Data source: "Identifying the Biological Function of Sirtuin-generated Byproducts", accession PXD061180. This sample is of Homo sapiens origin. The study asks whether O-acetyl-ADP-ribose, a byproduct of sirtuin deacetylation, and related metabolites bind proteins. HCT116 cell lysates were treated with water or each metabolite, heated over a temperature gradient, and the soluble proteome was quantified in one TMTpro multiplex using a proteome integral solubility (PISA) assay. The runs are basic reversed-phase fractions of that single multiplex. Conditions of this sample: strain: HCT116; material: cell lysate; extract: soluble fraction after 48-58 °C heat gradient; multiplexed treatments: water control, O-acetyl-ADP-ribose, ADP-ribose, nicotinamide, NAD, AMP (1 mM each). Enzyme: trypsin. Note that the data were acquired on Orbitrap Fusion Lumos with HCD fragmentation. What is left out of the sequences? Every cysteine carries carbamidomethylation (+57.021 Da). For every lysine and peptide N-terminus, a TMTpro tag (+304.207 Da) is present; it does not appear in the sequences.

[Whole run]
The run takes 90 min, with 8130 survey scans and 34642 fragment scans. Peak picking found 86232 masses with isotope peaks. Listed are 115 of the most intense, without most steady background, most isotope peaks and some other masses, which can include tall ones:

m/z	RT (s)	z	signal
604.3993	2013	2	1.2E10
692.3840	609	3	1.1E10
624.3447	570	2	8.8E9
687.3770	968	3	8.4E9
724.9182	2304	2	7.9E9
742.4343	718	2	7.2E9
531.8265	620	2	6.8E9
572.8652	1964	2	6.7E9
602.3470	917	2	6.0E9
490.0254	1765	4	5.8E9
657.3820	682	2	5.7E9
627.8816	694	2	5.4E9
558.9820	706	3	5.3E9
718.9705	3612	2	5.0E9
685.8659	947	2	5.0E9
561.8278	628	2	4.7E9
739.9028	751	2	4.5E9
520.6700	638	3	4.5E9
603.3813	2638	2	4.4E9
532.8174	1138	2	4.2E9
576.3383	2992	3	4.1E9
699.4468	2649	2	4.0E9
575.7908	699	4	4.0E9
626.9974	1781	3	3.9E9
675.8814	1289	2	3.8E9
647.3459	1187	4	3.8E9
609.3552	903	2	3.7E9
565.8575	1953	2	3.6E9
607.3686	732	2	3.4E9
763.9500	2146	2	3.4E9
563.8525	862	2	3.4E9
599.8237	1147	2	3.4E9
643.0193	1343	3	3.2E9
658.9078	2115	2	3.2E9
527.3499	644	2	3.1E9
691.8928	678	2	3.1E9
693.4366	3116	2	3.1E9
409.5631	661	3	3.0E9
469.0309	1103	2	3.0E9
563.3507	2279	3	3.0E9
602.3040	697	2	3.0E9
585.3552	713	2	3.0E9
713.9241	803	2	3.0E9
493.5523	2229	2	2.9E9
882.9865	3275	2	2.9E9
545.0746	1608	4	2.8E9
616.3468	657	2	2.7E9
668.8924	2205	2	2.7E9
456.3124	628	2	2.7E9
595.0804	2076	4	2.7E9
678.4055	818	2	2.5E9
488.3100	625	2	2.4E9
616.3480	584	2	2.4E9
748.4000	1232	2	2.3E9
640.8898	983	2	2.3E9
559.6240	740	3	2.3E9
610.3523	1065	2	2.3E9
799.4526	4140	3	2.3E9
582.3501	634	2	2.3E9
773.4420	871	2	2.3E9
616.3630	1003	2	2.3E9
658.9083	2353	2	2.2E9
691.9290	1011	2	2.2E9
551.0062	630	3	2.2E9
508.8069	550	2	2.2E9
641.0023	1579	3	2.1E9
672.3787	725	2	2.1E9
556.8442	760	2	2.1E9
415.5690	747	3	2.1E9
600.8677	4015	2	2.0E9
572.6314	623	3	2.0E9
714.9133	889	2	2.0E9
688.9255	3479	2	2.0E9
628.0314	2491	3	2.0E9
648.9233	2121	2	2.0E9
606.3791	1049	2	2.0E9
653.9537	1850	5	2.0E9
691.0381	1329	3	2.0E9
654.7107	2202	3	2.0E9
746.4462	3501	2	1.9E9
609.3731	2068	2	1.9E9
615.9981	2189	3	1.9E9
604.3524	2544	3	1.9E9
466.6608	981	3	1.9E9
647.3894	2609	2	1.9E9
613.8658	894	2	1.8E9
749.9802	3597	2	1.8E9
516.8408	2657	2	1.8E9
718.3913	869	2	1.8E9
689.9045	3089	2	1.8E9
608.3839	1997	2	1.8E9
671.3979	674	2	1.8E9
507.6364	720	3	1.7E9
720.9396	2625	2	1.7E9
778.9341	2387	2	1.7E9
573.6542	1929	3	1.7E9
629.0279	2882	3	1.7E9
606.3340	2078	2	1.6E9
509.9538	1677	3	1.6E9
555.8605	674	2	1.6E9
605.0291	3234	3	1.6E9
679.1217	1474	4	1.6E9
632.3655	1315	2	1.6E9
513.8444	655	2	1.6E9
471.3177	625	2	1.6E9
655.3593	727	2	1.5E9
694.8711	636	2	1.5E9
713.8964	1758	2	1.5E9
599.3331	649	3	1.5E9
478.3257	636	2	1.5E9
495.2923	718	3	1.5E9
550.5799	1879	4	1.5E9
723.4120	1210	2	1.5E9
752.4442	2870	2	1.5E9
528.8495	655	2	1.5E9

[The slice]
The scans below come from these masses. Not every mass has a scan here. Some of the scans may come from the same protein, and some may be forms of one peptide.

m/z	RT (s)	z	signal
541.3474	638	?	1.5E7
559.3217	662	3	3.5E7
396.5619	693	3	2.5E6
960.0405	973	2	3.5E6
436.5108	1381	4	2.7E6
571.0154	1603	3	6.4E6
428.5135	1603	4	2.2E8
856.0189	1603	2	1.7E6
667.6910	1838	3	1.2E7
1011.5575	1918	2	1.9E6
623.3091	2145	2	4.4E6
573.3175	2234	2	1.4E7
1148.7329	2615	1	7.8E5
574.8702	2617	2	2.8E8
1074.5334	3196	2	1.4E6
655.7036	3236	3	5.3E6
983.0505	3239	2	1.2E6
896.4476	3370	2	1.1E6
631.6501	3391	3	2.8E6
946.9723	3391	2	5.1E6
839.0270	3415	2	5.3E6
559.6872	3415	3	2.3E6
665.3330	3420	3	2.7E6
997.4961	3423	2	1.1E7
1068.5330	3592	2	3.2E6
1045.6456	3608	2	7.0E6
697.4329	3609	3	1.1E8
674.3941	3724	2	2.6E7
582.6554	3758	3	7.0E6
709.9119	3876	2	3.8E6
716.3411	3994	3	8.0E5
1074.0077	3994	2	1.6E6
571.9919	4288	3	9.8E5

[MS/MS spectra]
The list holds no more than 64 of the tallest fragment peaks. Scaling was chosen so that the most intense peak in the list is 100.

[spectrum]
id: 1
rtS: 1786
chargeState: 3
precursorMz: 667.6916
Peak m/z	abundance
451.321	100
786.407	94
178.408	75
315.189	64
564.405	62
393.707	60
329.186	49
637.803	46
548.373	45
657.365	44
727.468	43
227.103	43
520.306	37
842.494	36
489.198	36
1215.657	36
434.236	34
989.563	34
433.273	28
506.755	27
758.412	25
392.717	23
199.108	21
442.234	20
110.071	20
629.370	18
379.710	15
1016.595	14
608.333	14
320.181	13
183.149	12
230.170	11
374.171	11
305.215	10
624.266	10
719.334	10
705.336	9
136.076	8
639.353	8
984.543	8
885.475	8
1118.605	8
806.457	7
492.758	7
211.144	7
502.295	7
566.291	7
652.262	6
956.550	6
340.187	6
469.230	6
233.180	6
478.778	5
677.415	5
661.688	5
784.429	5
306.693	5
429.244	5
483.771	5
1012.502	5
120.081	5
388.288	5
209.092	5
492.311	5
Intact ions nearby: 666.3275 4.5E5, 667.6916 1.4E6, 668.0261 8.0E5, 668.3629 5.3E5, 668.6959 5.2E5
Likeliest peptide: QSHEPEFDYLK
Confidence in the match: 99%
Matched peaks:
| m/z | ion |
|---|---|
| 110.071 | immonium H |
| 120.081 | immonium F |
| 136.076 | immonium Y |
| 199.108 | internal EP-CO |
| 209.092 | internal EP-H2O |
| 227.103 | internal EP |
| 305.215 | tag ion |
| 320.181 | b3-H2O 2+ |
| 329.186 | b3 2+ |
| 374.171 | internal PEF |
| 393.707 | b4 2+ |
| 433.273 | b1 |
| 442.234 | b5 2+ |
| 451.321 | y1 |
| 489.198 | internal PEFD |
| 492.311 | a2 |
| 502.295 | b2-H2O |
| 506.755 | b6 2+ |
| 520.306 | b2 |
| 564.405 | y2 |
| 608.333 | y7 2+ |
| 629.370 | a3 |
| 637.803 | b8 2+ |
| 639.353 | b3-H2O |
| 652.262 | internal PEFDY |
| 657.365 | b3 |
| 661.688 | precursor-H2O 3+ |
| 719.334 | b9 2+ |
| 727.468 | y3 |
| 758.412 | a4 |
| 786.407 | b4 |
| 842.494 | y4 |
| 989.563 | y5 |
| 1012.502 | b6 |
| 1118.605 | y6 |
| 1215.657 | y7 |

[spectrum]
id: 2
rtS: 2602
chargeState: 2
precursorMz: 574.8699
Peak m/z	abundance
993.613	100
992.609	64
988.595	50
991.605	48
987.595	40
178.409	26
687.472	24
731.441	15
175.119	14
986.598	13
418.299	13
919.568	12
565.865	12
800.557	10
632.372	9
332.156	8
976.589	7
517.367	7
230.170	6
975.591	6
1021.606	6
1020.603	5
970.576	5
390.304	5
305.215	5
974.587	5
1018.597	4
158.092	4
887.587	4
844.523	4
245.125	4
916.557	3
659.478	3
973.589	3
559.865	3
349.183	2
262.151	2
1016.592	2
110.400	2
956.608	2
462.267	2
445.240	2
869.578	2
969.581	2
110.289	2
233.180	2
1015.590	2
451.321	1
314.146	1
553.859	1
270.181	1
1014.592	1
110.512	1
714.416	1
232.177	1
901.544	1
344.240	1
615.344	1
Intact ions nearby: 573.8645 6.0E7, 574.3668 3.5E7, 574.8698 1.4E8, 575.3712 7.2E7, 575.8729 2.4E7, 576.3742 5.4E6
Likeliest peptide: LVGIISSR
Confidence in the match: 99%
Matched peaks:
| m/z | ion |
|---|---|
| 158.092 | y1-NH3 |
| 175.119 | y1 |
| 245.125 | y2-NH3 |
| 262.151 | y2 |
| 270.181 | internal VGI |
| 305.215 | tag ion |
| 332.156 | y3-NH3 |
| 349.183 | y3 |
| 390.304 | a1 |
| 418.299 | b1 |
| 445.240 | y4-NH3 |
| 462.267 | y4 |
| 517.367 | b2 |
| 565.865 | precursor-H2O 2+ |
| 615.344 | y6-NH3 |
| 632.372 | y6 |
| 659.478 | a4 |
| 687.472 | b4 |
| 714.416 | y7-NH3 |
| 731.441 | y7 |
| 800.557 | b5 |
| 869.578 | b6-H2O |
| 887.587 | b6 |
| 956.608 | b7-H2O |

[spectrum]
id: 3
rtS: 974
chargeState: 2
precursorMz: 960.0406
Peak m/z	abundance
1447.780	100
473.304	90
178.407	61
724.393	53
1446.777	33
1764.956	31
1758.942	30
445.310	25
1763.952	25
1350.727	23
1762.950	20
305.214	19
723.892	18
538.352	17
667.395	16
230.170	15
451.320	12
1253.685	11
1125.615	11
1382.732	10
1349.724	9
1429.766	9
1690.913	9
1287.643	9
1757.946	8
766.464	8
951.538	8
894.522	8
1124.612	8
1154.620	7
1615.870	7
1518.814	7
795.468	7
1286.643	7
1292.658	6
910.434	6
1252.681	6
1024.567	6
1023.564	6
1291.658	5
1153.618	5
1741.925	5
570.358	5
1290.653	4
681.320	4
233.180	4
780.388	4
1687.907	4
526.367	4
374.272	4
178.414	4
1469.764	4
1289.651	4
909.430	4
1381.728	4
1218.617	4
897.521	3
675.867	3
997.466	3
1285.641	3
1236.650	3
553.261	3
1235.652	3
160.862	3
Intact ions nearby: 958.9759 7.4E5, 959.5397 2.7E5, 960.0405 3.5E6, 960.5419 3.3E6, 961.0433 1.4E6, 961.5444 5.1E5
Likeliest peptide: PAPPQTEQVESK
Confidence in the match: 99%
Matched peaks:
| m/z | ion |
|---|---|
| 305.214 | tag ion |
| 374.272 | a1 |
| 445.310 | a2 |
| 451.320 | y1 |
| 473.304 | b2 |
| 538.352 | y2 |
| 553.261 | internal PPQTE |
| 570.358 | b3 |
| 667.395 | y3 |
| 681.320 | internal PPQTEQ |
| 723.892 | y10 2+ |
| 766.464 | y4 |
| 795.468 | b5 |
| 894.522 | y5 |
| 1023.564 | y6 |
| 1024.567 | y6 M+1 |
| 1124.612 | y7 |
| 1125.615 | a8 |
| 1153.618 | b8 |
| 1235.652 | b9-NH3 |
| 1236.650 | b9-NH3 M+1 |
| 1252.681 | b9 |
| 1349.724 | y9 |
| 1381.728 | b10 |
| 1446.777 | y10 |

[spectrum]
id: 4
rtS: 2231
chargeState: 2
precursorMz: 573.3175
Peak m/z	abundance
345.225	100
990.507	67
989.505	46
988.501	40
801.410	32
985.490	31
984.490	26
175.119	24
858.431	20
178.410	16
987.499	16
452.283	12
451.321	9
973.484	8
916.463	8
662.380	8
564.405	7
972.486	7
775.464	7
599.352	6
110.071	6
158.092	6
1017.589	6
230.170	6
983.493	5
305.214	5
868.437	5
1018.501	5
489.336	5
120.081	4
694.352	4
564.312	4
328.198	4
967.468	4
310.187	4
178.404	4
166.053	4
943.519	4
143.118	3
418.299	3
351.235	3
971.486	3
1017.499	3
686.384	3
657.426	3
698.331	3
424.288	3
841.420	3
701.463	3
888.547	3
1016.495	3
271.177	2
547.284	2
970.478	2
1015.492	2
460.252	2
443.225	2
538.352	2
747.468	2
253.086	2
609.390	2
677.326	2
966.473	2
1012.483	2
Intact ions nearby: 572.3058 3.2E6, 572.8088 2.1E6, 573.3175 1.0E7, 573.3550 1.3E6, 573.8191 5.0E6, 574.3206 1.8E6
Likeliest peptide: FFSDGIR
Confidence in the match: 99%
Matched peaks:
| m/z | ion |
|---|---|
| 120.081 | immonium F |
| 158.092 | y1-NH3 |
| 175.119 | y1 |
| 271.177 | y2-NH3 |
| 305.214 | tag ion |
| 328.198 | y3-NH3 |
| 345.225 | y3 |
| 424.288 | a1 |
| 443.225 | y4-NH3 |
| 452.283 | b1 |
| 460.252 | y4 |
| 547.284 | y5 |
| 564.312 | precursor-H2O 2+ |
| 599.352 | b2 |
| 677.326 | y6-NH3 |
| 686.384 | b3 |
| 694.352 | y6 |
| 801.410 | b4 |
| 858.431 | b5 |

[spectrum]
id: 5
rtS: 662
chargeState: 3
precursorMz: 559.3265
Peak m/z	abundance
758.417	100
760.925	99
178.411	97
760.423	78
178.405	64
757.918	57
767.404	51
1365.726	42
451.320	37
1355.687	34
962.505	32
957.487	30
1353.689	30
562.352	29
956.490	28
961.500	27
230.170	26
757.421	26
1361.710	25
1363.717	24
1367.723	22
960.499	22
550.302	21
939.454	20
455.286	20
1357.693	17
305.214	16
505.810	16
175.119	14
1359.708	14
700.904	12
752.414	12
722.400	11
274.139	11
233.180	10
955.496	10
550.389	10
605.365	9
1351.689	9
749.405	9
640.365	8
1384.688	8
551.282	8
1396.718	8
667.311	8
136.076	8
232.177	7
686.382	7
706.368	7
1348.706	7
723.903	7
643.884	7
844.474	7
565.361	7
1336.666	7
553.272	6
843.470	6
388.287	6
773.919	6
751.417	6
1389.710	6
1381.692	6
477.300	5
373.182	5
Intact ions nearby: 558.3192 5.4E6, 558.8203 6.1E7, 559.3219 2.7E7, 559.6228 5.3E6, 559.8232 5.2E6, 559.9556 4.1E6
Likeliest peptide: KGDTIYNTR
Confidence in the match: 90%
Matched peaks:
| m/z | ion |
|---|---|
| 136.076 | immonium Y |
| 175.119 | y1 |
| 305.214 | tag ion |
| 373.182 | y3-NH3 |
| 455.286 | b3 2+ |
| 505.810 | b4 2+ |
| 553.272 | y4 |
| 562.352 | b5 2+ |
| 643.884 | b6 2+ |
| 700.904 | b7 2+ |
| 767.404 | y6 |
| 939.454 | y8 |

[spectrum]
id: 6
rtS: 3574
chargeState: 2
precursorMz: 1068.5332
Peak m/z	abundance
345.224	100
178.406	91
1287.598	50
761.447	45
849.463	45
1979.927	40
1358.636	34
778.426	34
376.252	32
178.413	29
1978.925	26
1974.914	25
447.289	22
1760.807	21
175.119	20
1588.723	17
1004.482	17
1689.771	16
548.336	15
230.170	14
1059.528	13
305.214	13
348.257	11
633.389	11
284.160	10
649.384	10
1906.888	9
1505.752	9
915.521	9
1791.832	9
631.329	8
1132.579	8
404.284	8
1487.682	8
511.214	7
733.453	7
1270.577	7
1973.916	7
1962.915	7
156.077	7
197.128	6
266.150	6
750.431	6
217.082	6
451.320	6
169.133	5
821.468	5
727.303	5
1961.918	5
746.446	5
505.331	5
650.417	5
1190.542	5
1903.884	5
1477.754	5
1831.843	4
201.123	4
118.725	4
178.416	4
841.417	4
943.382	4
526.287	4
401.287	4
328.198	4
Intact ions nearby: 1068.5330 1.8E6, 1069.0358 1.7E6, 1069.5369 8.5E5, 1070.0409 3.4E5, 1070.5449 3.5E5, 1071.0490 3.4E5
Relative to scan 4, this peptide measures about 990.43 Da heavier. The peaks in common include that scan's y1 and y3. Shifted by that mass: scan 4's b4 to 1791.832 (b14 here).
Likeliest peptide: AATTEAPGEYFFSDGIR
Confidence in the match: 99%
Matched peaks:
| m/z | ion |
|---|---|
| 175.119 | y1 |
| 305.214 | tag ion |
| 328.198 | y3-NH3 |
| 345.224 | y3 |
| 348.257 | a1 |
| 376.252 | b1 |
| 447.289 | b2 |
| 548.336 | b3 |
| 649.384 | b4 |
| 750.431 | a5 |
| 778.426 | b5 |
| 821.468 | a6 |
| 841.417 | y7 |
| 849.463 | b6 |
| 1004.482 | y8 |
| 1059.528 | precursor-H2O 2+ |
| 1132.579 | b9 |
| 1190.542 | y10 |
| 1270.577 | y11-NH3 |
| 1287.598 | y11 |
| 1358.636 | y12 |
| 1487.682 | y13 |
| 1588.723 | y14 |
| 1689.771 | y15 |
| 1760.807 | y16 |
| 1791.832 | b14 |

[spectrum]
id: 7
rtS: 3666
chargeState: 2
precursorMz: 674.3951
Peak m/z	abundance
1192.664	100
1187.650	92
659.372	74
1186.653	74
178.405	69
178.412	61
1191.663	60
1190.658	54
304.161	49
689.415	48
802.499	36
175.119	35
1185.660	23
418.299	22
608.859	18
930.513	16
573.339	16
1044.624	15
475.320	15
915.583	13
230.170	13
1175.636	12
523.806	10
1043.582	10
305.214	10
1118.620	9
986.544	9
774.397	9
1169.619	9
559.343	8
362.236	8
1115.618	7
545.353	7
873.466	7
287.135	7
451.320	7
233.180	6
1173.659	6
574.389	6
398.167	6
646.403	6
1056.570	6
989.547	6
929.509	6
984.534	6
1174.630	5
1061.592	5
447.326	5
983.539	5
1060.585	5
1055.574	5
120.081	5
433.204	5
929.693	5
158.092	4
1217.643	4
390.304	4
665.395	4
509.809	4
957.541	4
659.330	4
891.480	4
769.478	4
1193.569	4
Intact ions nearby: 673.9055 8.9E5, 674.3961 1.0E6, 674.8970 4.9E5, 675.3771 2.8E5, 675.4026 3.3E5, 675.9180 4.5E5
Likeliest peptide: GIVDLIEER
Confidence in the match: 99%
Matched peaks:
| m/z | ion |
|---|---|
| 158.092 | y1-NH3 |
| 175.119 | y1 |
| 287.135 | y2-NH3 |
| 304.161 | y2 |
| 305.214 | tag ion |
| 362.236 | b1 |
| 433.204 | y3 |
| 447.326 | a2 |
| 475.320 | b2 |
| 574.389 | b3 |
| 659.372 | y5 |
| 665.395 | precursor-H2O 2+ |
| 689.415 | b4 |
| 774.397 | y6 |
| 802.499 | b5 |
| 873.466 | y7 |
| 915.583 | b6 |
| 986.544 | y8 |
| 1044.624 | b7 |
| 1173.659 | b8 |

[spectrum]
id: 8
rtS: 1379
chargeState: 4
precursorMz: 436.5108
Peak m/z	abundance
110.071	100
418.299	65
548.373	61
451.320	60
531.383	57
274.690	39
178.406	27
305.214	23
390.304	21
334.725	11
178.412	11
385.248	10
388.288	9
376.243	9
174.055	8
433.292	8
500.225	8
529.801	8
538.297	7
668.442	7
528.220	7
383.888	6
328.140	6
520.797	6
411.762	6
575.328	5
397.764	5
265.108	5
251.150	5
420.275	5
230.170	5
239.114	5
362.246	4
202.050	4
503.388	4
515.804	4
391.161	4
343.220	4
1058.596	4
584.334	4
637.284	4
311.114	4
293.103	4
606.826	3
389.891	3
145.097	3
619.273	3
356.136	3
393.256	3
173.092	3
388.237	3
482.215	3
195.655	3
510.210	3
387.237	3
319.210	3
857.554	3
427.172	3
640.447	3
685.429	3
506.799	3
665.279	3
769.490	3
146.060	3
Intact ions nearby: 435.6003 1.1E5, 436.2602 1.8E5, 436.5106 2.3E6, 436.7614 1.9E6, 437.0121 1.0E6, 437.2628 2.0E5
Likeliest peptide: ILHTAW(+31.99)HPK
Confidence in the match: 90%
Matched peaks:
| m/z | ion |
|---|---|
| 110.071 | immonium H |
| 145.097 | internal TA-CO |
| 173.092 | internal TA |
| 239.114 | internal HT |
| 251.150 | internal LH |
| 274.690 | y2 2+ |
| 305.214 | tag ion |
| 328.140 | internal W(+31.99)H-CO |
| 334.725 | b3 2+ |
| 343.220 | y3 2+ |
| 356.136 | internal W(+31.99)H |
| 376.243 | b4-H2O 2+ |
| 385.248 | b4 2+ |
| 390.304 | a1 |
| 391.161 | internal TAW(+31.99) |
| 411.762 | b5-H2O 2+ |
| 418.299 | b1 |
| 427.172 | internal AW(+31.99)H |
| 451.320 | y1 |
| 503.388 | a2 |
| 520.797 | b6-H2O 2+ |
| 528.220 | internal HTAW(+31.99) |
| 529.801 | b6 2+ |
| 531.383 | b2 |
| 538.297 | y6 2+ |
| 548.373 | y2 |
| 606.826 | y7 2+ |
| 640.447 | a3 |
| 668.442 | b3 |
| 685.429 | y3 |
| 769.490 | b4 |
| 1058.596 | b6 |

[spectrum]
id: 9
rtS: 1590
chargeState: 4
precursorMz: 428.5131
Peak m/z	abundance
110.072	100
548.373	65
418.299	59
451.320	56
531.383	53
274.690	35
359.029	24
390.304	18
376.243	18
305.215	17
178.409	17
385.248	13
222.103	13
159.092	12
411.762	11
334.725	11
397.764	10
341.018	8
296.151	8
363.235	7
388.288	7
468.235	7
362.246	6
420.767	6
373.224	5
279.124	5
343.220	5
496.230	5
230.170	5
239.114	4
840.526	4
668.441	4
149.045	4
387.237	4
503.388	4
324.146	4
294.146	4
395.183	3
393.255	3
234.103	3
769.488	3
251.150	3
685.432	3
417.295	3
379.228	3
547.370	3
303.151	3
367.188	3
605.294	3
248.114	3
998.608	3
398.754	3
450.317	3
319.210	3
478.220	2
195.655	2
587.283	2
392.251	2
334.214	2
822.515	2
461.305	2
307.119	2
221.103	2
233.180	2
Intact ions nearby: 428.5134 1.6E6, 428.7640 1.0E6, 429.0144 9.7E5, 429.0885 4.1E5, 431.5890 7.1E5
Against scan 8, the neutral mass is about 31.99 Da lighter. Shared peaks include scan 8's b3 2+, b4, b4 2+, y1, y2, y2 2+, y3 and y3 2+.
Likeliest peptide: ILHTAWHPK
Confidence in the match: 99%
Matched peaks:
| m/z | ion |
|---|---|
| 110.072 | immonium H |
| 159.092 | immonium W |
| 221.103 | internal HT-H2O |
| 239.114 | internal HT |
| 251.150 | internal LH |
| 274.690 | y2 2+ |
| 296.151 | internal WH-CO |
| 305.215 | tag ion |
| 324.146 | internal WH |
| 334.725 | b3 2+ |
| 343.220 | y3 2+ |
| 376.243 | b4-H2O 2+ |
| 385.248 | b4 2+ |
| 390.304 | a1 |
| 395.183 | internal AWH |
| 411.762 | b5-H2O 2+ |
| 418.299 | b1 |
| 420.767 | b5 2+ |
| 451.320 | y1 |
| 496.230 | internal HTAW |
| 503.388 | a2 |
| 531.383 | b2 |
| 548.373 | y2 |
| 668.441 | b3 |
| 685.432 | y3 |
| 769.488 | b4 |
| 822.515 | b5-H2O |
| 840.526 | b5 |

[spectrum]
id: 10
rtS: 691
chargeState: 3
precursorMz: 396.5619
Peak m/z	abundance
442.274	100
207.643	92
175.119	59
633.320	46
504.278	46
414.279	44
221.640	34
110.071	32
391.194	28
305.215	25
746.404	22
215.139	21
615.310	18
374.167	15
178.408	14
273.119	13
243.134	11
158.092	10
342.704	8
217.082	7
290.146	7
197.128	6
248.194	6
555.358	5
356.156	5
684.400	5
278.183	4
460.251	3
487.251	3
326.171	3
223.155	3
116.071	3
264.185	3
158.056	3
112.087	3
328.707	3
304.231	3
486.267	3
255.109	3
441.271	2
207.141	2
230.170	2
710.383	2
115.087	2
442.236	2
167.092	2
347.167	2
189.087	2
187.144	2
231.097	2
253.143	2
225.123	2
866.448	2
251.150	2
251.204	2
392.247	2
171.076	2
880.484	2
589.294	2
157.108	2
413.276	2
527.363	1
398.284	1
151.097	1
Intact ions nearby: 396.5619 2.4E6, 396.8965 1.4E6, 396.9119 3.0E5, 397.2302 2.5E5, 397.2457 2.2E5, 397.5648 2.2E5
Likeliest peptide: HLEITDR
Confidence in the match: 99%
Matched peaks:
| m/z | ion |
|---|---|
| 110.071 | immonium H |
| 112.087 | immonium R-NH3 |
| 157.108 | y1-H2O |
| 158.092 | y1-NH3 |
| 175.119 | y1 |
| 187.144 | internal IT-CO |
| 189.087 | internal TD-CO |
| 197.128 | internal IT-H2O |
| 215.139 | internal IT |
| 217.082 | internal TD |
| 221.640 | b1 2+ |
| 225.123 | internal LE-H2O |
| 243.134 | internal LE |
| 273.119 | y2-NH3 |
| 278.183 | b2 2+ |
| 290.146 | y2 |
| 305.215 | tag ion |
| 342.704 | b3 2+ |
| 374.167 | y3-NH3 |
| 391.194 | y3 |
| 414.279 | a1 |
| 442.274 | b1 |
| 486.267 | y4-H2O |
| 487.251 | y4-NH3 |
| 504.278 | y4 |
| 527.363 | a2 |
| 555.358 | b2 |
| 615.310 | y5-H2O |
| 633.320 | y5 |
| 684.400 | b3 |
| 746.404 | y6 |

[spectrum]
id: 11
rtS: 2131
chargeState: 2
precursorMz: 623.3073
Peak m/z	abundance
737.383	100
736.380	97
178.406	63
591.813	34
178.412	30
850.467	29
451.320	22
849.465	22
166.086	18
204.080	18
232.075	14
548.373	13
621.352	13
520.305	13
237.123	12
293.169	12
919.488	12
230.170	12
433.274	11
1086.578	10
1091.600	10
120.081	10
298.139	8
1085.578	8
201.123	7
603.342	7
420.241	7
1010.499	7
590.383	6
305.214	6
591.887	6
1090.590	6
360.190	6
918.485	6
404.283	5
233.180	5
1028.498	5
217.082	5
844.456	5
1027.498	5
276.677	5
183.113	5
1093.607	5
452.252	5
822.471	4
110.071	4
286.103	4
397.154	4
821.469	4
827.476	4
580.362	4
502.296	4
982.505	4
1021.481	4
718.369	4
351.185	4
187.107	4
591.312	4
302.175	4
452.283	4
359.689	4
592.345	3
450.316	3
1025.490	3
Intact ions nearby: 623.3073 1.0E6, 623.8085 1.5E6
Likeliest peptide: GASTDICAF
Confidence in the match: 99%
Matched peaks:
| m/z | ion |
|---|---|
| 120.081 | immonium F |
| 166.086 | y1 |
| 237.123 | y2 |
| 305.214 | tag ion |
| 397.154 | y3 |
| 433.274 | b2 |
| 502.296 | b3-H2O |
| 520.305 | b3 |
| 603.342 | b4-H2O |
| 621.352 | b4 |
| 718.369 | b5-H2O |
| 736.380 | b5 |
| 821.469 | a6 |
| 822.471 | a6 M+1 |
| 849.465 | b6 |

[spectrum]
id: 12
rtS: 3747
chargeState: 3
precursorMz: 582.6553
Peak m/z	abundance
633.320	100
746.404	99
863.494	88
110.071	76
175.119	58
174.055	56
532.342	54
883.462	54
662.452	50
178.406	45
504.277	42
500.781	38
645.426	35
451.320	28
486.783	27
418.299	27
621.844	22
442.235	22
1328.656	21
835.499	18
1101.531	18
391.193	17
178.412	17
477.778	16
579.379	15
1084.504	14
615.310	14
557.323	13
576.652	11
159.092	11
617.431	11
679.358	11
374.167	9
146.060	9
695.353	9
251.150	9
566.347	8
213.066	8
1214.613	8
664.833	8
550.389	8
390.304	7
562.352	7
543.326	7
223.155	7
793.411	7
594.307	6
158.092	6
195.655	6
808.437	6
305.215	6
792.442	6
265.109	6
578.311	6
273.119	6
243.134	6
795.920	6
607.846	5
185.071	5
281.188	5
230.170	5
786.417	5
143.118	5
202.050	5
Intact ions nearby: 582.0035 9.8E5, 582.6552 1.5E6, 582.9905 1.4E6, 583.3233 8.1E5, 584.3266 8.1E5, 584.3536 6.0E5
Relative to scan 10, this peptide measures about 558.28 Da heavier. Shared peaks include scan 10's y1, y3, y4, y5 and y6. Moved by the same mass, divided by the ion's charge: that scan's b1 2+ to 500.781 (b5 2+ here), b2 2+ to 557.323 (b6 2+ here), b3 2+ to 621.844 (b7 2+ here).
Likeliest peptide: INLW(+31.99)HLEITDR
Confidence in the match: 90%
Matched peaks:
| m/z | ion |
|---|---|
| 110.071 | immonium H |
| 158.092 | y1-NH3 |
| 159.092 | immonium W |
| 175.119 | y1 |
| 223.155 | internal HL-CO |
| 243.134 | internal LE |
| 251.150 | internal HL |
| 273.119 | y2-NH3 |
| 305.215 | tag ion |
| 374.167 | y3-NH3 |
| 390.304 | a1 |
| 391.193 | y3 |
| 418.299 | b1 |
| 442.235 | y7 2+ |
| 500.781 | b5 2+ |
| 504.277 | y4 |
| 532.342 | b2 |
| 557.323 | b6 2+ |
| 576.652 | precursor-H2O 3+ |
| 615.310 | y5-H2O |
| 617.431 | a3 |
| 621.844 | b7 2+ |
| 633.320 | y5 |
| 645.426 | b3 |
| 664.833 | y10 2+ |
| 746.404 | y6 |
| 786.417 | b10 2+ |
| 835.499 | a4 |
| 863.494 | b4 |
| 883.462 | y7 |
| 1084.504 | y8-NH3 |
| 1101.531 | y8 |
| 1214.613 | y9 |
| 1328.656 | y10 |

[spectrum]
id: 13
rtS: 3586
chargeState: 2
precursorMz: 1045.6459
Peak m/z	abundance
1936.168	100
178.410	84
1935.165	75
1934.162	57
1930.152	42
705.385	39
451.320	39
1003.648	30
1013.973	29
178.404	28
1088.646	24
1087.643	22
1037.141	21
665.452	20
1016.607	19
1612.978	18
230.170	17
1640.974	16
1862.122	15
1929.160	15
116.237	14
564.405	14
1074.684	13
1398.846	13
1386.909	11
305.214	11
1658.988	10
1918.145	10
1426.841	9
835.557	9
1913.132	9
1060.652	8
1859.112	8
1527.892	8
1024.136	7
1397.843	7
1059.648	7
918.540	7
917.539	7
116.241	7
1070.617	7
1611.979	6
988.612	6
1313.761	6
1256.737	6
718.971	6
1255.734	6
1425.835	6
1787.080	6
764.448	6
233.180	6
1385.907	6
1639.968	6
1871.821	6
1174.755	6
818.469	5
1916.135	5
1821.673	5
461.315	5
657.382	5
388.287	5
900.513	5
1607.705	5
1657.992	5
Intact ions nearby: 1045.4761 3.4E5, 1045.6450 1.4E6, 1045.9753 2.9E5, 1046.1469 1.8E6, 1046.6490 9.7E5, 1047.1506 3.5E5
Likeliest peptide: REDLVVAPAGITLK
Confidence in the match: 99%
Matched peaks:
| m/z | ion |
|---|---|
| 305.214 | tag ion |
| 451.320 | y1 |
| 461.315 | b1 |
| 564.405 | y2 |
| 665.452 | y3 |
| 705.385 | b3 |
| 818.469 | b4 |
| 835.557 | y5 |
| 900.513 | b5-NH3 |
| 917.539 | b5 |
| 918.540 | b5 M+1 |
| 988.612 | a6 |
| 1003.648 | y7 |
| 1016.607 | b6 |
| 1037.141 | precursor-NH3 2+ |
| 1059.648 | a7 |
| 1060.652 | a7 M+1 |
| 1070.617 | b7-NH3 |
| 1074.684 | y8 |
| 1087.643 | b7 |
| 1088.646 | b7 M+1 |
| 1255.734 | b9 |
| 1256.737 | b9 M+1 |
| 1385.907 | y11 |
| 1397.843 | a11 |
| 1425.835 | b11 |
| 1426.841 | b11 M+1 |
| 1611.979 | y13-H2O |
| 1639.968 | b13 |

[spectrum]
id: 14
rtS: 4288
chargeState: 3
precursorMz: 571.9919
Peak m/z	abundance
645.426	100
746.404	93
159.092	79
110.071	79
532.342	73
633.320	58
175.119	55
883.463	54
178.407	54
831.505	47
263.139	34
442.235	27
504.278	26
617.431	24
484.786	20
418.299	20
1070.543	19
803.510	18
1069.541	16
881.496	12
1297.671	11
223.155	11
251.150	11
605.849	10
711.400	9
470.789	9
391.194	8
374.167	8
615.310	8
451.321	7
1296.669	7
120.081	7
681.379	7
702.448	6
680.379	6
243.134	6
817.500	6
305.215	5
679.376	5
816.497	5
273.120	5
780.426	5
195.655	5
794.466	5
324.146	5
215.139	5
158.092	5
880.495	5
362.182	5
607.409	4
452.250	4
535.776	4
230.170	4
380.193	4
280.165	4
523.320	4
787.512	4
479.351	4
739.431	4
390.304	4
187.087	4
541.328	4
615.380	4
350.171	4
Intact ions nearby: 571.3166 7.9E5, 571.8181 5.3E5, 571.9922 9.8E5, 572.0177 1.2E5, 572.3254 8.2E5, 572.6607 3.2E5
Against scan 12, this peptide measures about 31.99 Da lighter. Recurring here: scan 12's b3, y1, y3, y4, y5, y6, y7 and y7 2+. Shifted by that mass, divided by the ion's charge: that scan's b4 to 831.505, b5 2+ to 484.786, b6 2+ to 541.328, b7 2+ to 605.849, y8 to 1069.541.
Likeliest peptide: INLWHLEITDR
Confidence in the match: 99%
Matched peaks:
| m/z | ion |
|---|---|
| 110.071 | immonium H |
| 158.092 | y1-NH3 |
| 159.092 | immonium W |
| 175.119 | y1 |
| 215.139 | internal IT |
| 223.155 | internal HL-CO |
| 243.134 | internal LE |
| 251.150 | internal HL |
| 273.120 | y2-NH3 |
| 305.215 | tag ion |
| 324.146 | internal WH |
| 362.182 | internal HLE-H2O |
| 374.167 | y3-NH3 |
| 380.193 | internal HLE |
| 390.304 | a1 |
| 391.194 | y3 |
| 418.299 | b1 |
| 442.235 | y7 2+ |
| 484.786 | b5 2+ |
| 504.278 | y4 |
| 532.342 | b2 |
| 541.328 | b6 2+ |
| 605.849 | b7 2+ |
| 615.310 | y5-H2O |
| 617.431 | a3 |
| 633.320 | y5 |
| 645.426 | b3 |
| 746.404 | y6 |
| 803.510 | a4 |
| 831.505 | b4 |
| 883.463 | y7 |
| 1069.541 | y8 |
| 1070.543 | y8 M+1 |
| 1296.669 | y10 |

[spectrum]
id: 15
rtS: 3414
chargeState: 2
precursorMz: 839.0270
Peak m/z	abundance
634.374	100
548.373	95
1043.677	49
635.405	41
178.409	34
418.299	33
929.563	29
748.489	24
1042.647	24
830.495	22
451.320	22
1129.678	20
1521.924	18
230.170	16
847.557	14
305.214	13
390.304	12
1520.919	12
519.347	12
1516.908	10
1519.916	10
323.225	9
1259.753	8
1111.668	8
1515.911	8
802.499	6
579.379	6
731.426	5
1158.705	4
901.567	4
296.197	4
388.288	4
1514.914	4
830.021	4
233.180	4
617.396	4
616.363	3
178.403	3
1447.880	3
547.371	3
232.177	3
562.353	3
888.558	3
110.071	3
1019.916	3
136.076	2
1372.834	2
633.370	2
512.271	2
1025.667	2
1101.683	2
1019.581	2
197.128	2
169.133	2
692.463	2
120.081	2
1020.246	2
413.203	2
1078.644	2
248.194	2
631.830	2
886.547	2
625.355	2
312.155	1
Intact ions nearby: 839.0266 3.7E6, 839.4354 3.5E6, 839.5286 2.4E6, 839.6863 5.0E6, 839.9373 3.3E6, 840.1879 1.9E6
Likeliest peptide: ITDPVVLSPK
Confidence in the match: 99%
Matched peaks:
| m/z | ion |
|---|---|
| 169.133 | internal PV-CO |
| 197.128 | internal PV |
| 296.197 | internal PVV |
| 305.214 | tag ion |
| 312.155 | internal DPV |
| 390.304 | a1 |
| 413.203 | internal TDPV |
| 418.299 | b1 |
| 451.320 | y1 |
| 519.347 | b2 |
| 548.373 | y2 |
| 616.363 | b3-H2O |
| 617.396 | y3-H2O |
| 634.374 | b3 |
| 635.405 | y3 |
| 731.426 | b4 |
| 748.489 | y4 |
| 802.499 | a5 |
| 830.021 | precursor-H2O 2+ |
| 830.495 | b5 |
| 847.557 | y5 |
| 901.567 | a6 |
| 929.563 | b6 |
| 1025.667 | y7-H2O |
| 1042.647 | b7 |
| 1043.677 | y7 |
| 1101.683 | a8 |
| 1111.668 | b8-H2O |
| 1129.678 | b8 |
| 1158.705 | y8 |
| 1259.753 | y9 |

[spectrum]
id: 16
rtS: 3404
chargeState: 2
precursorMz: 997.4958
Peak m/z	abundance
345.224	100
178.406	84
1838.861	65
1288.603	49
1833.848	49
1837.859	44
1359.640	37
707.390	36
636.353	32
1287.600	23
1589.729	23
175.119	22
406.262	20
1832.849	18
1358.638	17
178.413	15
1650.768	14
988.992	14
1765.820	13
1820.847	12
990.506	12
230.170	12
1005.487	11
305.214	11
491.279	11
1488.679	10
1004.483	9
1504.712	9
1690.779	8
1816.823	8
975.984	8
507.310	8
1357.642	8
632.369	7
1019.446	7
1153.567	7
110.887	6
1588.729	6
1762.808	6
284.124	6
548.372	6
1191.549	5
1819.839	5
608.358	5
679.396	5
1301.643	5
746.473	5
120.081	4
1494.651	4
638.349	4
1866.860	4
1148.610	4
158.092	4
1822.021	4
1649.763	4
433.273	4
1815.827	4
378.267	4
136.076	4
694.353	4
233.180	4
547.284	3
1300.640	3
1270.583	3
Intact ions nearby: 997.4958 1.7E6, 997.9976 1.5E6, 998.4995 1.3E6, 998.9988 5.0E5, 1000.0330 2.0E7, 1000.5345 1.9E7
Compared with scan 6, the neutral mass is about 142.07 Da lighter. Shared peaks include scan 6's y1, y3, y8, y11, y12 and y14. Shifted by that mass: scan 6's b3 to 406.262 (b1 here), b4 to 507.310 (b2 here), b5 to 636.353 (b3 here), b6 to 707.390 (b4 here), b9 to 990.506 (b7 here).
Likeliest peptide: TTEAPGEYFFSDGIR
Confidence in the match: 99%
Matched peaks:
| m/z | ion |
|---|---|
| 120.081 | immonium F |
| 136.076 | immonium Y |
| 158.092 | y1-NH3 |
| 175.119 | y1 |
| 284.124 | internal PGE |
| 305.214 | tag ion |
| 345.224 | y3 |
| 378.267 | a1 |
| 406.262 | b1 |
| 507.310 | b2 |
| 547.284 | y5 |
| 608.358 | a3 |
| 636.353 | b3 |
| 679.396 | a4 |
| 694.353 | y6 |
| 707.390 | b4 |
| 990.506 | b7 |
| 1004.483 | y8 |
| 1005.487 | y8 M+1 |
| 1153.567 | b8 |
| 1270.583 | y11-NH3 |
| 1287.600 | y11 |
| 1300.640 | b9 |
| 1301.643 | b9 M+1 |
| 1358.638 | y12 |
| 1588.729 | y14 |
| 1649.763 | b12 |

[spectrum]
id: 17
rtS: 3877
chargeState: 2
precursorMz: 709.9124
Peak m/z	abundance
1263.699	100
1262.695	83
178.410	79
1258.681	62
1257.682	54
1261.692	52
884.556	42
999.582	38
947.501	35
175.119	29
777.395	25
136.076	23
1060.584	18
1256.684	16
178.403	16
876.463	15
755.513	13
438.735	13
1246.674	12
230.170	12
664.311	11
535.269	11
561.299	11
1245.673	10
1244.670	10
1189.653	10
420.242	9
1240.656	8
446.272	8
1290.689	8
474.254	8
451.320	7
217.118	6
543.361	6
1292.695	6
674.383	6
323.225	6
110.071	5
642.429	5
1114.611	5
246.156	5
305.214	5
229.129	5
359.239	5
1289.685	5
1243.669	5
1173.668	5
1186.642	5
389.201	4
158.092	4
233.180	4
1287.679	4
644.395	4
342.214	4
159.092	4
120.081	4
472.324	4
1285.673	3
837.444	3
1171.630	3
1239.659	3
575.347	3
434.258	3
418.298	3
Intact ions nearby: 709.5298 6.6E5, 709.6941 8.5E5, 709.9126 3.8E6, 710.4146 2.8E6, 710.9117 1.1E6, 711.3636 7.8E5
Likeliest peptide: DDELVAIIAR
Confidence in the match: 99%
Matched peaks:
| m/z | ion |
|---|---|
| 158.092 | y1-NH3 |
| 175.119 | y1 |
| 229.129 | y2-NH3 |
| 246.156 | y2 |
| 305.214 | tag ion |
| 342.214 | y3-NH3 |
| 359.239 | y3 |
| 420.242 | b1 |
| 472.324 | y4 |
| 535.269 | b2 |
| 543.361 | y5 |
| 642.429 | y6 |
| 664.311 | b3 |
| 755.513 | y7 |
| 777.395 | b4 |
| 876.463 | b5 |
| 884.556 | y8 |
| 947.501 | b6 |
| 999.582 | y9 |
| 1060.584 | b7 |
| 1173.668 | b8 |

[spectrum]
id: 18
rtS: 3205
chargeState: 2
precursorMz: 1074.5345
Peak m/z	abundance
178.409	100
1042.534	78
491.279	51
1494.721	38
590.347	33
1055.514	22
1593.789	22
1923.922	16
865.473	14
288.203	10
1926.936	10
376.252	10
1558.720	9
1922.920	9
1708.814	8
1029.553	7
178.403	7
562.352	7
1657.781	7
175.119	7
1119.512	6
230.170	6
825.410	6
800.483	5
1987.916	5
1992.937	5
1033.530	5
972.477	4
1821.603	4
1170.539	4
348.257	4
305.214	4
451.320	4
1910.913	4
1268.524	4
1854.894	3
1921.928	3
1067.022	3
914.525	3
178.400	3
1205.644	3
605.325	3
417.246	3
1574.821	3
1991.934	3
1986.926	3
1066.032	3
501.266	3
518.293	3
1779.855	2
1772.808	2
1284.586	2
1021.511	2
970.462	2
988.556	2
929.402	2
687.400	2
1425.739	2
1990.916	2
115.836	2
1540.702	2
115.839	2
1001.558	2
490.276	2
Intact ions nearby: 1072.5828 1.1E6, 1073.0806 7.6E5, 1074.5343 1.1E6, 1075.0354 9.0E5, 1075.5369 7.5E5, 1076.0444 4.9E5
Likeliest peptide: ADVPLNDM(+15.99)FGYSTELR
Confidence in the match: 99%
Matched peaks:
| m/z | ion |
|---|---|
| 175.119 | y1 |
| 288.203 | y2 |
| 305.214 | tag ion |
| 348.257 | a1 |
| 376.252 | b1 |
| 417.246 | y3 |
| 491.279 | b2 |
| 501.266 | y4-NH3 |
| 518.293 | y4 |
| 562.352 | a3 |
| 590.347 | b3 |
| 605.325 | y5 |
| 687.400 | b4 |
| 800.483 | b5 |
| 825.410 | y7 |
| 914.525 | b6 |
| 972.477 | y8 |
| 1001.558 | a7 |
| 1029.553 | b7 |
| 1042.534 | precursor-CH4SO 2+ |
| 1055.514 | y9-CH4SO |
| 1119.512 | y9 |
| 1170.539 | y10-CH4SO |
| 1284.586 | y11-CH4SO |
| 1494.721 | y13-CH4SO |
| 1540.702 | y13-H2O |
| 1558.720 | y13 |
| 1593.789 | y14-CH4SO |
| 1657.781 | y14 |
| 1708.814 | y15-CH4SO |
| 1772.808 | y15 |

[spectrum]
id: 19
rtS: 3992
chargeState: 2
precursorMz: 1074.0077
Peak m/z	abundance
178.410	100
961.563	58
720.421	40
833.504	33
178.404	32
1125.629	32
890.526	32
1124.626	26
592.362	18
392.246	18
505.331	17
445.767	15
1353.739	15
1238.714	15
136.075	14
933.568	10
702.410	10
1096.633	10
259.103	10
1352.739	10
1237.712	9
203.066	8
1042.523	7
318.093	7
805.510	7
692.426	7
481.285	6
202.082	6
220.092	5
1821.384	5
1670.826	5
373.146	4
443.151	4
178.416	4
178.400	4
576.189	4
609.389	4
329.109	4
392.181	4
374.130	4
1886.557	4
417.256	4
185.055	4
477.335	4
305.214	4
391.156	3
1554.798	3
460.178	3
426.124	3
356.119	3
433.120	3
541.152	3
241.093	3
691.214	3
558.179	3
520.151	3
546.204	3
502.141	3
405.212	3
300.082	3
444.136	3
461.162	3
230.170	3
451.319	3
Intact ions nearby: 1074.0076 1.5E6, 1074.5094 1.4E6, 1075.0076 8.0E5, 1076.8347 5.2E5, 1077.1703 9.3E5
Likeliest peptide: SLSQLGAYLDSDDSNGSN
Confidence in the match: 99%
Matched peaks:
| m/z | ion |
|---|---|
| 136.075 | immonium Y |
| 202.082 | y2-H2O |
| 203.066 | y2-NH3 |
| 220.092 | y2 |
| 259.103 | y3-H2O |
| 300.082 | internal DSD-H2O |
| 305.214 | tag ion |
| 318.093 | internal DSD |
| 373.146 | y4-H2O |
| 374.130 | y4-NH3 |
| 391.156 | y4 |
| 392.181 | internal YLD |
| 392.246 | b1 |
| 405.212 | internal LGAY |
| 433.120 | internal DSDD |
| 460.178 | y5-H2O |
| 461.162 | y5-NH3 |
| 477.335 | a2 |
| 505.331 | b2 |
| 576.189 | y6-NH3 |
| 592.362 | b3 |
| 691.214 | y7-NH3 |
| 692.426 | a4 |
| 702.410 | b4-H2O |
| 720.421 | b4 |
| 805.510 | a5 |
| 833.504 | b5 |
| 890.526 | b6 |
| 933.568 | a7 |
| 961.563 | b7 |
| 1096.633 | a8 |
| 1124.626 | b8 |
| 1125.629 | b8 M+1 |
| 1237.712 | b9 |
| 1352.739 | b10 |
| 1353.739 | b10 M+1 |
| 1554.798 | b12 |

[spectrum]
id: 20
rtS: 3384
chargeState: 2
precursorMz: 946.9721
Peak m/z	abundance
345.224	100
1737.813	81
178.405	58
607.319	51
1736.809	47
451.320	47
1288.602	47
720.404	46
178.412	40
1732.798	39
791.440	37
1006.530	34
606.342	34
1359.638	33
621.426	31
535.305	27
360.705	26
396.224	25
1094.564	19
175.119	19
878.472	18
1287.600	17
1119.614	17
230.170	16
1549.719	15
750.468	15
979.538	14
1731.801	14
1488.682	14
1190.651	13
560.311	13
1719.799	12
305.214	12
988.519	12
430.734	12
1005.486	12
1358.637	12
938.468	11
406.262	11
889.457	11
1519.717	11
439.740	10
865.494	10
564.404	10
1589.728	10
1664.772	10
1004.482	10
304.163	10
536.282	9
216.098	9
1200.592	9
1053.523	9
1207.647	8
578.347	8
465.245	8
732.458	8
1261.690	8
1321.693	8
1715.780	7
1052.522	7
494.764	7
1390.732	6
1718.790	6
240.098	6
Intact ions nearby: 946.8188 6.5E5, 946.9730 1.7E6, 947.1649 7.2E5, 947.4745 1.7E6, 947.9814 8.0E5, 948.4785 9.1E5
Compared with scan 16, this peptide measures about 101.05 Da lighter. The peaks in common include scan 16's b1, y1, y3, y8, y11 and y12. Shifted by that mass: scan 16's b3 to 535.305 (b2 here), b4 to 606.342 (b3 here), b7 to 889.457 (b6 here), b8 to 1052.522 (b7 here).
Likeliest peptide: TEAPGEYFFSDGIR
Confidence in the match: 99%
Matched peaks:
| m/z | ion |
|---|---|
| 175.119 | y1 |
| 305.214 | tag ion |
| 345.224 | y3 |
| 406.262 | b1 |
| 535.305 | b2 |
| 578.347 | a3 |
| 606.342 | b3 |
| 889.457 | b6 |
| 1004.482 | y8 |
| 1005.486 | y8 M+1 |
| 1052.522 | b7 |
| 1053.523 | b7 M+1 |
| 1287.600 | y11 |
| 1358.637 | y12 |

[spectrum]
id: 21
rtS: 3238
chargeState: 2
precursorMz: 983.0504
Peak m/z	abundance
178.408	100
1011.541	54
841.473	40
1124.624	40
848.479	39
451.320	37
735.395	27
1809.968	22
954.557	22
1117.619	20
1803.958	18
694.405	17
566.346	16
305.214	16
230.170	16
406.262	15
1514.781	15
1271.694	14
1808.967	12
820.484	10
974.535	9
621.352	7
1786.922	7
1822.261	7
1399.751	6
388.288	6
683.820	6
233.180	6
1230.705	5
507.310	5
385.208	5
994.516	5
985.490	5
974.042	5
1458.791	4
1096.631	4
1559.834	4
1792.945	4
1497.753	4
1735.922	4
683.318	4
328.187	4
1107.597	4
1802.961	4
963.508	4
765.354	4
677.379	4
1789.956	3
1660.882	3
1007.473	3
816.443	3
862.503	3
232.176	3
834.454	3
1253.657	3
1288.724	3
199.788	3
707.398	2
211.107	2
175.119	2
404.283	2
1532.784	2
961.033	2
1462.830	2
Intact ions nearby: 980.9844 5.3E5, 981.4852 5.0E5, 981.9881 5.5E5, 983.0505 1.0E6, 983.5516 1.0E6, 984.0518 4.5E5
Likeliest peptide: TTNNLYIFQDK
Confidence in the match: 99%
Matched peaks:
| m/z | ion |
|---|---|
| 305.214 | tag ion |
| 406.262 | b1 |
| 451.320 | y1 |
| 507.310 | b2 |
| 566.346 | y2 |
| 621.352 | b3 |
| 677.379 | y3-NH3 |
| 694.405 | y3 |
| 707.398 | a4 |
| 735.395 | b4 |
| 820.484 | a5 |
| 841.473 | y4 |
| 848.479 | b5 |
| 954.557 | y5 |
| 974.042 | precursor-H2O 2+ |
| 974.535 | precursor-NH3 2+ |
| 994.516 | b6-NH3 |
| 1011.541 | b6 |
| 1096.631 | a7 |
| 1107.597 | b7-NH3 |
| 1117.619 | y6 |
| 1124.624 | b7 |
| 1230.705 | y7 |
| 1271.694 | b8 |
| 1399.751 | b9 |
| 1458.791 | y9 |
| 1497.753 | b10-NH3 |
| 1514.781 | b10 |
| 1559.834 | y10 |

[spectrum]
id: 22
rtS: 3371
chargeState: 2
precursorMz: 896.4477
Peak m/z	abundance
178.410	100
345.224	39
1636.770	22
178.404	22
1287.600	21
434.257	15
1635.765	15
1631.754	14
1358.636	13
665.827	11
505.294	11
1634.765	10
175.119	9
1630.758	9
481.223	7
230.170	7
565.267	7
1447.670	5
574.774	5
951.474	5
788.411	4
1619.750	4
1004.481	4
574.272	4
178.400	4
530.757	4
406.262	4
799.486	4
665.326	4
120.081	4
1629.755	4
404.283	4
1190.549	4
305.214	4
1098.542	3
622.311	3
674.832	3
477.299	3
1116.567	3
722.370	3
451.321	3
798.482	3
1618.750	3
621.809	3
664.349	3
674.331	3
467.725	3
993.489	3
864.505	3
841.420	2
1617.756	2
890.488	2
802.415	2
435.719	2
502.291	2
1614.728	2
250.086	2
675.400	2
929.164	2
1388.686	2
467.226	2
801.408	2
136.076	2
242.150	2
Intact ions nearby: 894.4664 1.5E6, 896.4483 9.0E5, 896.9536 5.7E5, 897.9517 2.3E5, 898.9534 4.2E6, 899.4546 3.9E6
Compared with scan 20, the neutral mass is about 101.05 Da lighter. Recurring here: scan 20's y1, y3, y8, y11 and y12. Shifted by that mass: scan 20's b2 to 434.257 (b1 here), b3 to 505.294 (b2 here), b6 to 788.411 (b5 here), b7 to 951.474 (b6 here).
Likeliest peptide: EAPGEYFFSDGIR
Confidence in the match: 99%
Matched peaks:
| m/z | ion |
|---|---|
| 120.081 | immonium F |
| 136.076 | immonium Y |
| 175.119 | y1 |
| 305.214 | tag ion |
| 345.224 | y3 |
| 406.262 | a1 |
| 434.257 | b1 |
| 477.299 | a2 |
| 505.294 | b2 |
| 788.411 | b5 |
| 841.420 | y7 |
| 951.474 | b6 |
| 1004.481 | y8 |
| 1098.542 | b7 |
| 1190.549 | y10 |
| 1287.600 | y11 |
| 1358.636 | y12 |
| 1447.670 | b10 |

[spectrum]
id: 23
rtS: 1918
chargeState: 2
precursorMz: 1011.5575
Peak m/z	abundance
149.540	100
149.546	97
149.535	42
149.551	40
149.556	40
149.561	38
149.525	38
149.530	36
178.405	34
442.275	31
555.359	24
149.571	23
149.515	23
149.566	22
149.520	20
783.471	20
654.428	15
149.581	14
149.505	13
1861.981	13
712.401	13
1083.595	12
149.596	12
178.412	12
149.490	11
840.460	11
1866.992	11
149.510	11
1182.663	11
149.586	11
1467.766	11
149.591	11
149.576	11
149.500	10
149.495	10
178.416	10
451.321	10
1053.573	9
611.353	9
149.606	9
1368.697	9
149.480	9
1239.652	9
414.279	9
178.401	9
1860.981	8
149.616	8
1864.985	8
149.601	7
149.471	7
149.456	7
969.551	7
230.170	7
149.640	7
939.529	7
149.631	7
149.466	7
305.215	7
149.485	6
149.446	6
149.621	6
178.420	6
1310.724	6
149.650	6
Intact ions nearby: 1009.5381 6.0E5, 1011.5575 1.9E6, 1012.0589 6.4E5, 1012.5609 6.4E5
Likeliest peptide: HIVEWNVQTCK
Confidence in the match: 99%
Matched peaks:
| m/z | ion |
|---|---|
| 305.215 | tag ion |
| 414.279 | a1 |
| 442.275 | b1 |
| 451.321 | y1 |
| 555.359 | b2 |
| 611.353 | y2 |
| 654.428 | b3 |
| 712.401 | y3 |
| 783.471 | b4 |
| 840.460 | y4 |
| 939.529 | y5 |
| 969.551 | b5 |
| 1053.573 | y6 |
| 1083.595 | b6 |
| 1182.663 | b7 |
| 1239.652 | y7 |
| 1310.724 | b8 |
| 1368.697 | y8 |
| 1467.766 | y9 |

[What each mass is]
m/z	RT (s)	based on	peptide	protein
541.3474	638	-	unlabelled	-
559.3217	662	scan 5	KGDTIYNTR	GFM1
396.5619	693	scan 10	HLEITDR	PPP2R2A (or a close relative)
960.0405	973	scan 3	PAPPQTEQVESK	WDR43
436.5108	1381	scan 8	ILHTAW(+31.99)HPK	PPP2R2A
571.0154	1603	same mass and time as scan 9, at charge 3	ILHTAWHPK	PPP2R2A
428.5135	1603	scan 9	ILHTAWHPK	PPP2R2A
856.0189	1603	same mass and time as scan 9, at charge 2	ILHTAWHPK	PPP2R2A
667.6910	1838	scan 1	QSHEPEFDYLK	PPP2R2A (or a close relative)
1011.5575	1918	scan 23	HIVEWNVQTCK	WDR43
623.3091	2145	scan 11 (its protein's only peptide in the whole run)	GASTDICAF	FBLIM1 (rests on one peptide)
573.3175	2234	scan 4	FFSDGIR	IMPDH2
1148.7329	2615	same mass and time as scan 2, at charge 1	LVGIISSR	IMPDH2
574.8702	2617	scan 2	LVGIISSR	IMPDH2
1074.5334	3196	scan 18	ADVPLNDM(+15.99)FGYSTELR	GFM1
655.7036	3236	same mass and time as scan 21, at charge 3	TTNNLYIFQDK	PPP2R2A
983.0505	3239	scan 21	TTNNLYIFQDK	PPP2R2A
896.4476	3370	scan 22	EAPGEYFFSDGIR	IMPDH2
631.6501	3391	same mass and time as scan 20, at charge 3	TEAPGEYFFSDGIR	IMPDH2
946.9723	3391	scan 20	TEAPGEYFFSDGIR	IMPDH2
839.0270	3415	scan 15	ITDPVVLSPK	IMPDH2
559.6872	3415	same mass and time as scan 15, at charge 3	ITDPVVLSPK	IMPDH2
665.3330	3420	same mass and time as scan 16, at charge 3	TTEAPGEYFFSDGIR	IMPDH2
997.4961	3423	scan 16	TTEAPGEYFFSDGIR	IMPDH2
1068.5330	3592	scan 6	AATTEAPGEYFFSDGIR	IMPDH2
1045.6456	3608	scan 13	REDLVVAPAGITLK	IMPDH2
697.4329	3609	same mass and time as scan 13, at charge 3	REDLVVAPAGITLK	IMPDH2
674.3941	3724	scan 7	GIVDLIEER	GFM1
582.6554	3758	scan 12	INLW(+31.99)HLEITDR	PPP2R2A (or a close relative)
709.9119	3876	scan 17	DDELVAIIAR	IMPDH2
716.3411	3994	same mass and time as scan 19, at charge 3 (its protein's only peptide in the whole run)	SLSQLGAYLDSDDSNGSN	YJU2 (rests on one peptide)
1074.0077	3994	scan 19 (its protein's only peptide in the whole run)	SLSQLGAYLDSDDSNGSN	YJU2 (rests on one peptide)
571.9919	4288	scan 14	INLWHLEITDR	PPP2R2A (or a close relative)

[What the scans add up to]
- Scans 1, 8, 9, 10, 12, 14 and 21: 5 peptides of Serine/threonine-protein phosphatase 2A 55 kDa regulatory subunit B alpha isoform (PPP2R2A, P63151). These scans cover residues 78-88, 200-210, 419-427 and 435-445 of its 447 residues. 3 of the peptides could also come from a close relative.
- Scans 2, 4, 6, 13, 15, 16, 17, 20 and 22: 9 peptides of Inosine-5'-monophosphate dehydrogenase 2 (IMPDH2, P12268). These scans cover residues 115-124, 154-161, 182-195, 215-224 and 391-407 of its 514 residues.
- Scans 3 and 23: 2 peptides of WD repeat-containing protein 43 (WDR43, Q15061). These scans cover residues 149-159 and 417-428 of its 677 residues.
- Scans 5, 7 and 18: 3 peptides of Elongation factor G, mitochondrial (GFM1, Q96RP9). These scans cover residues 213-221, 380-388 and 689-704 of its 751 residues.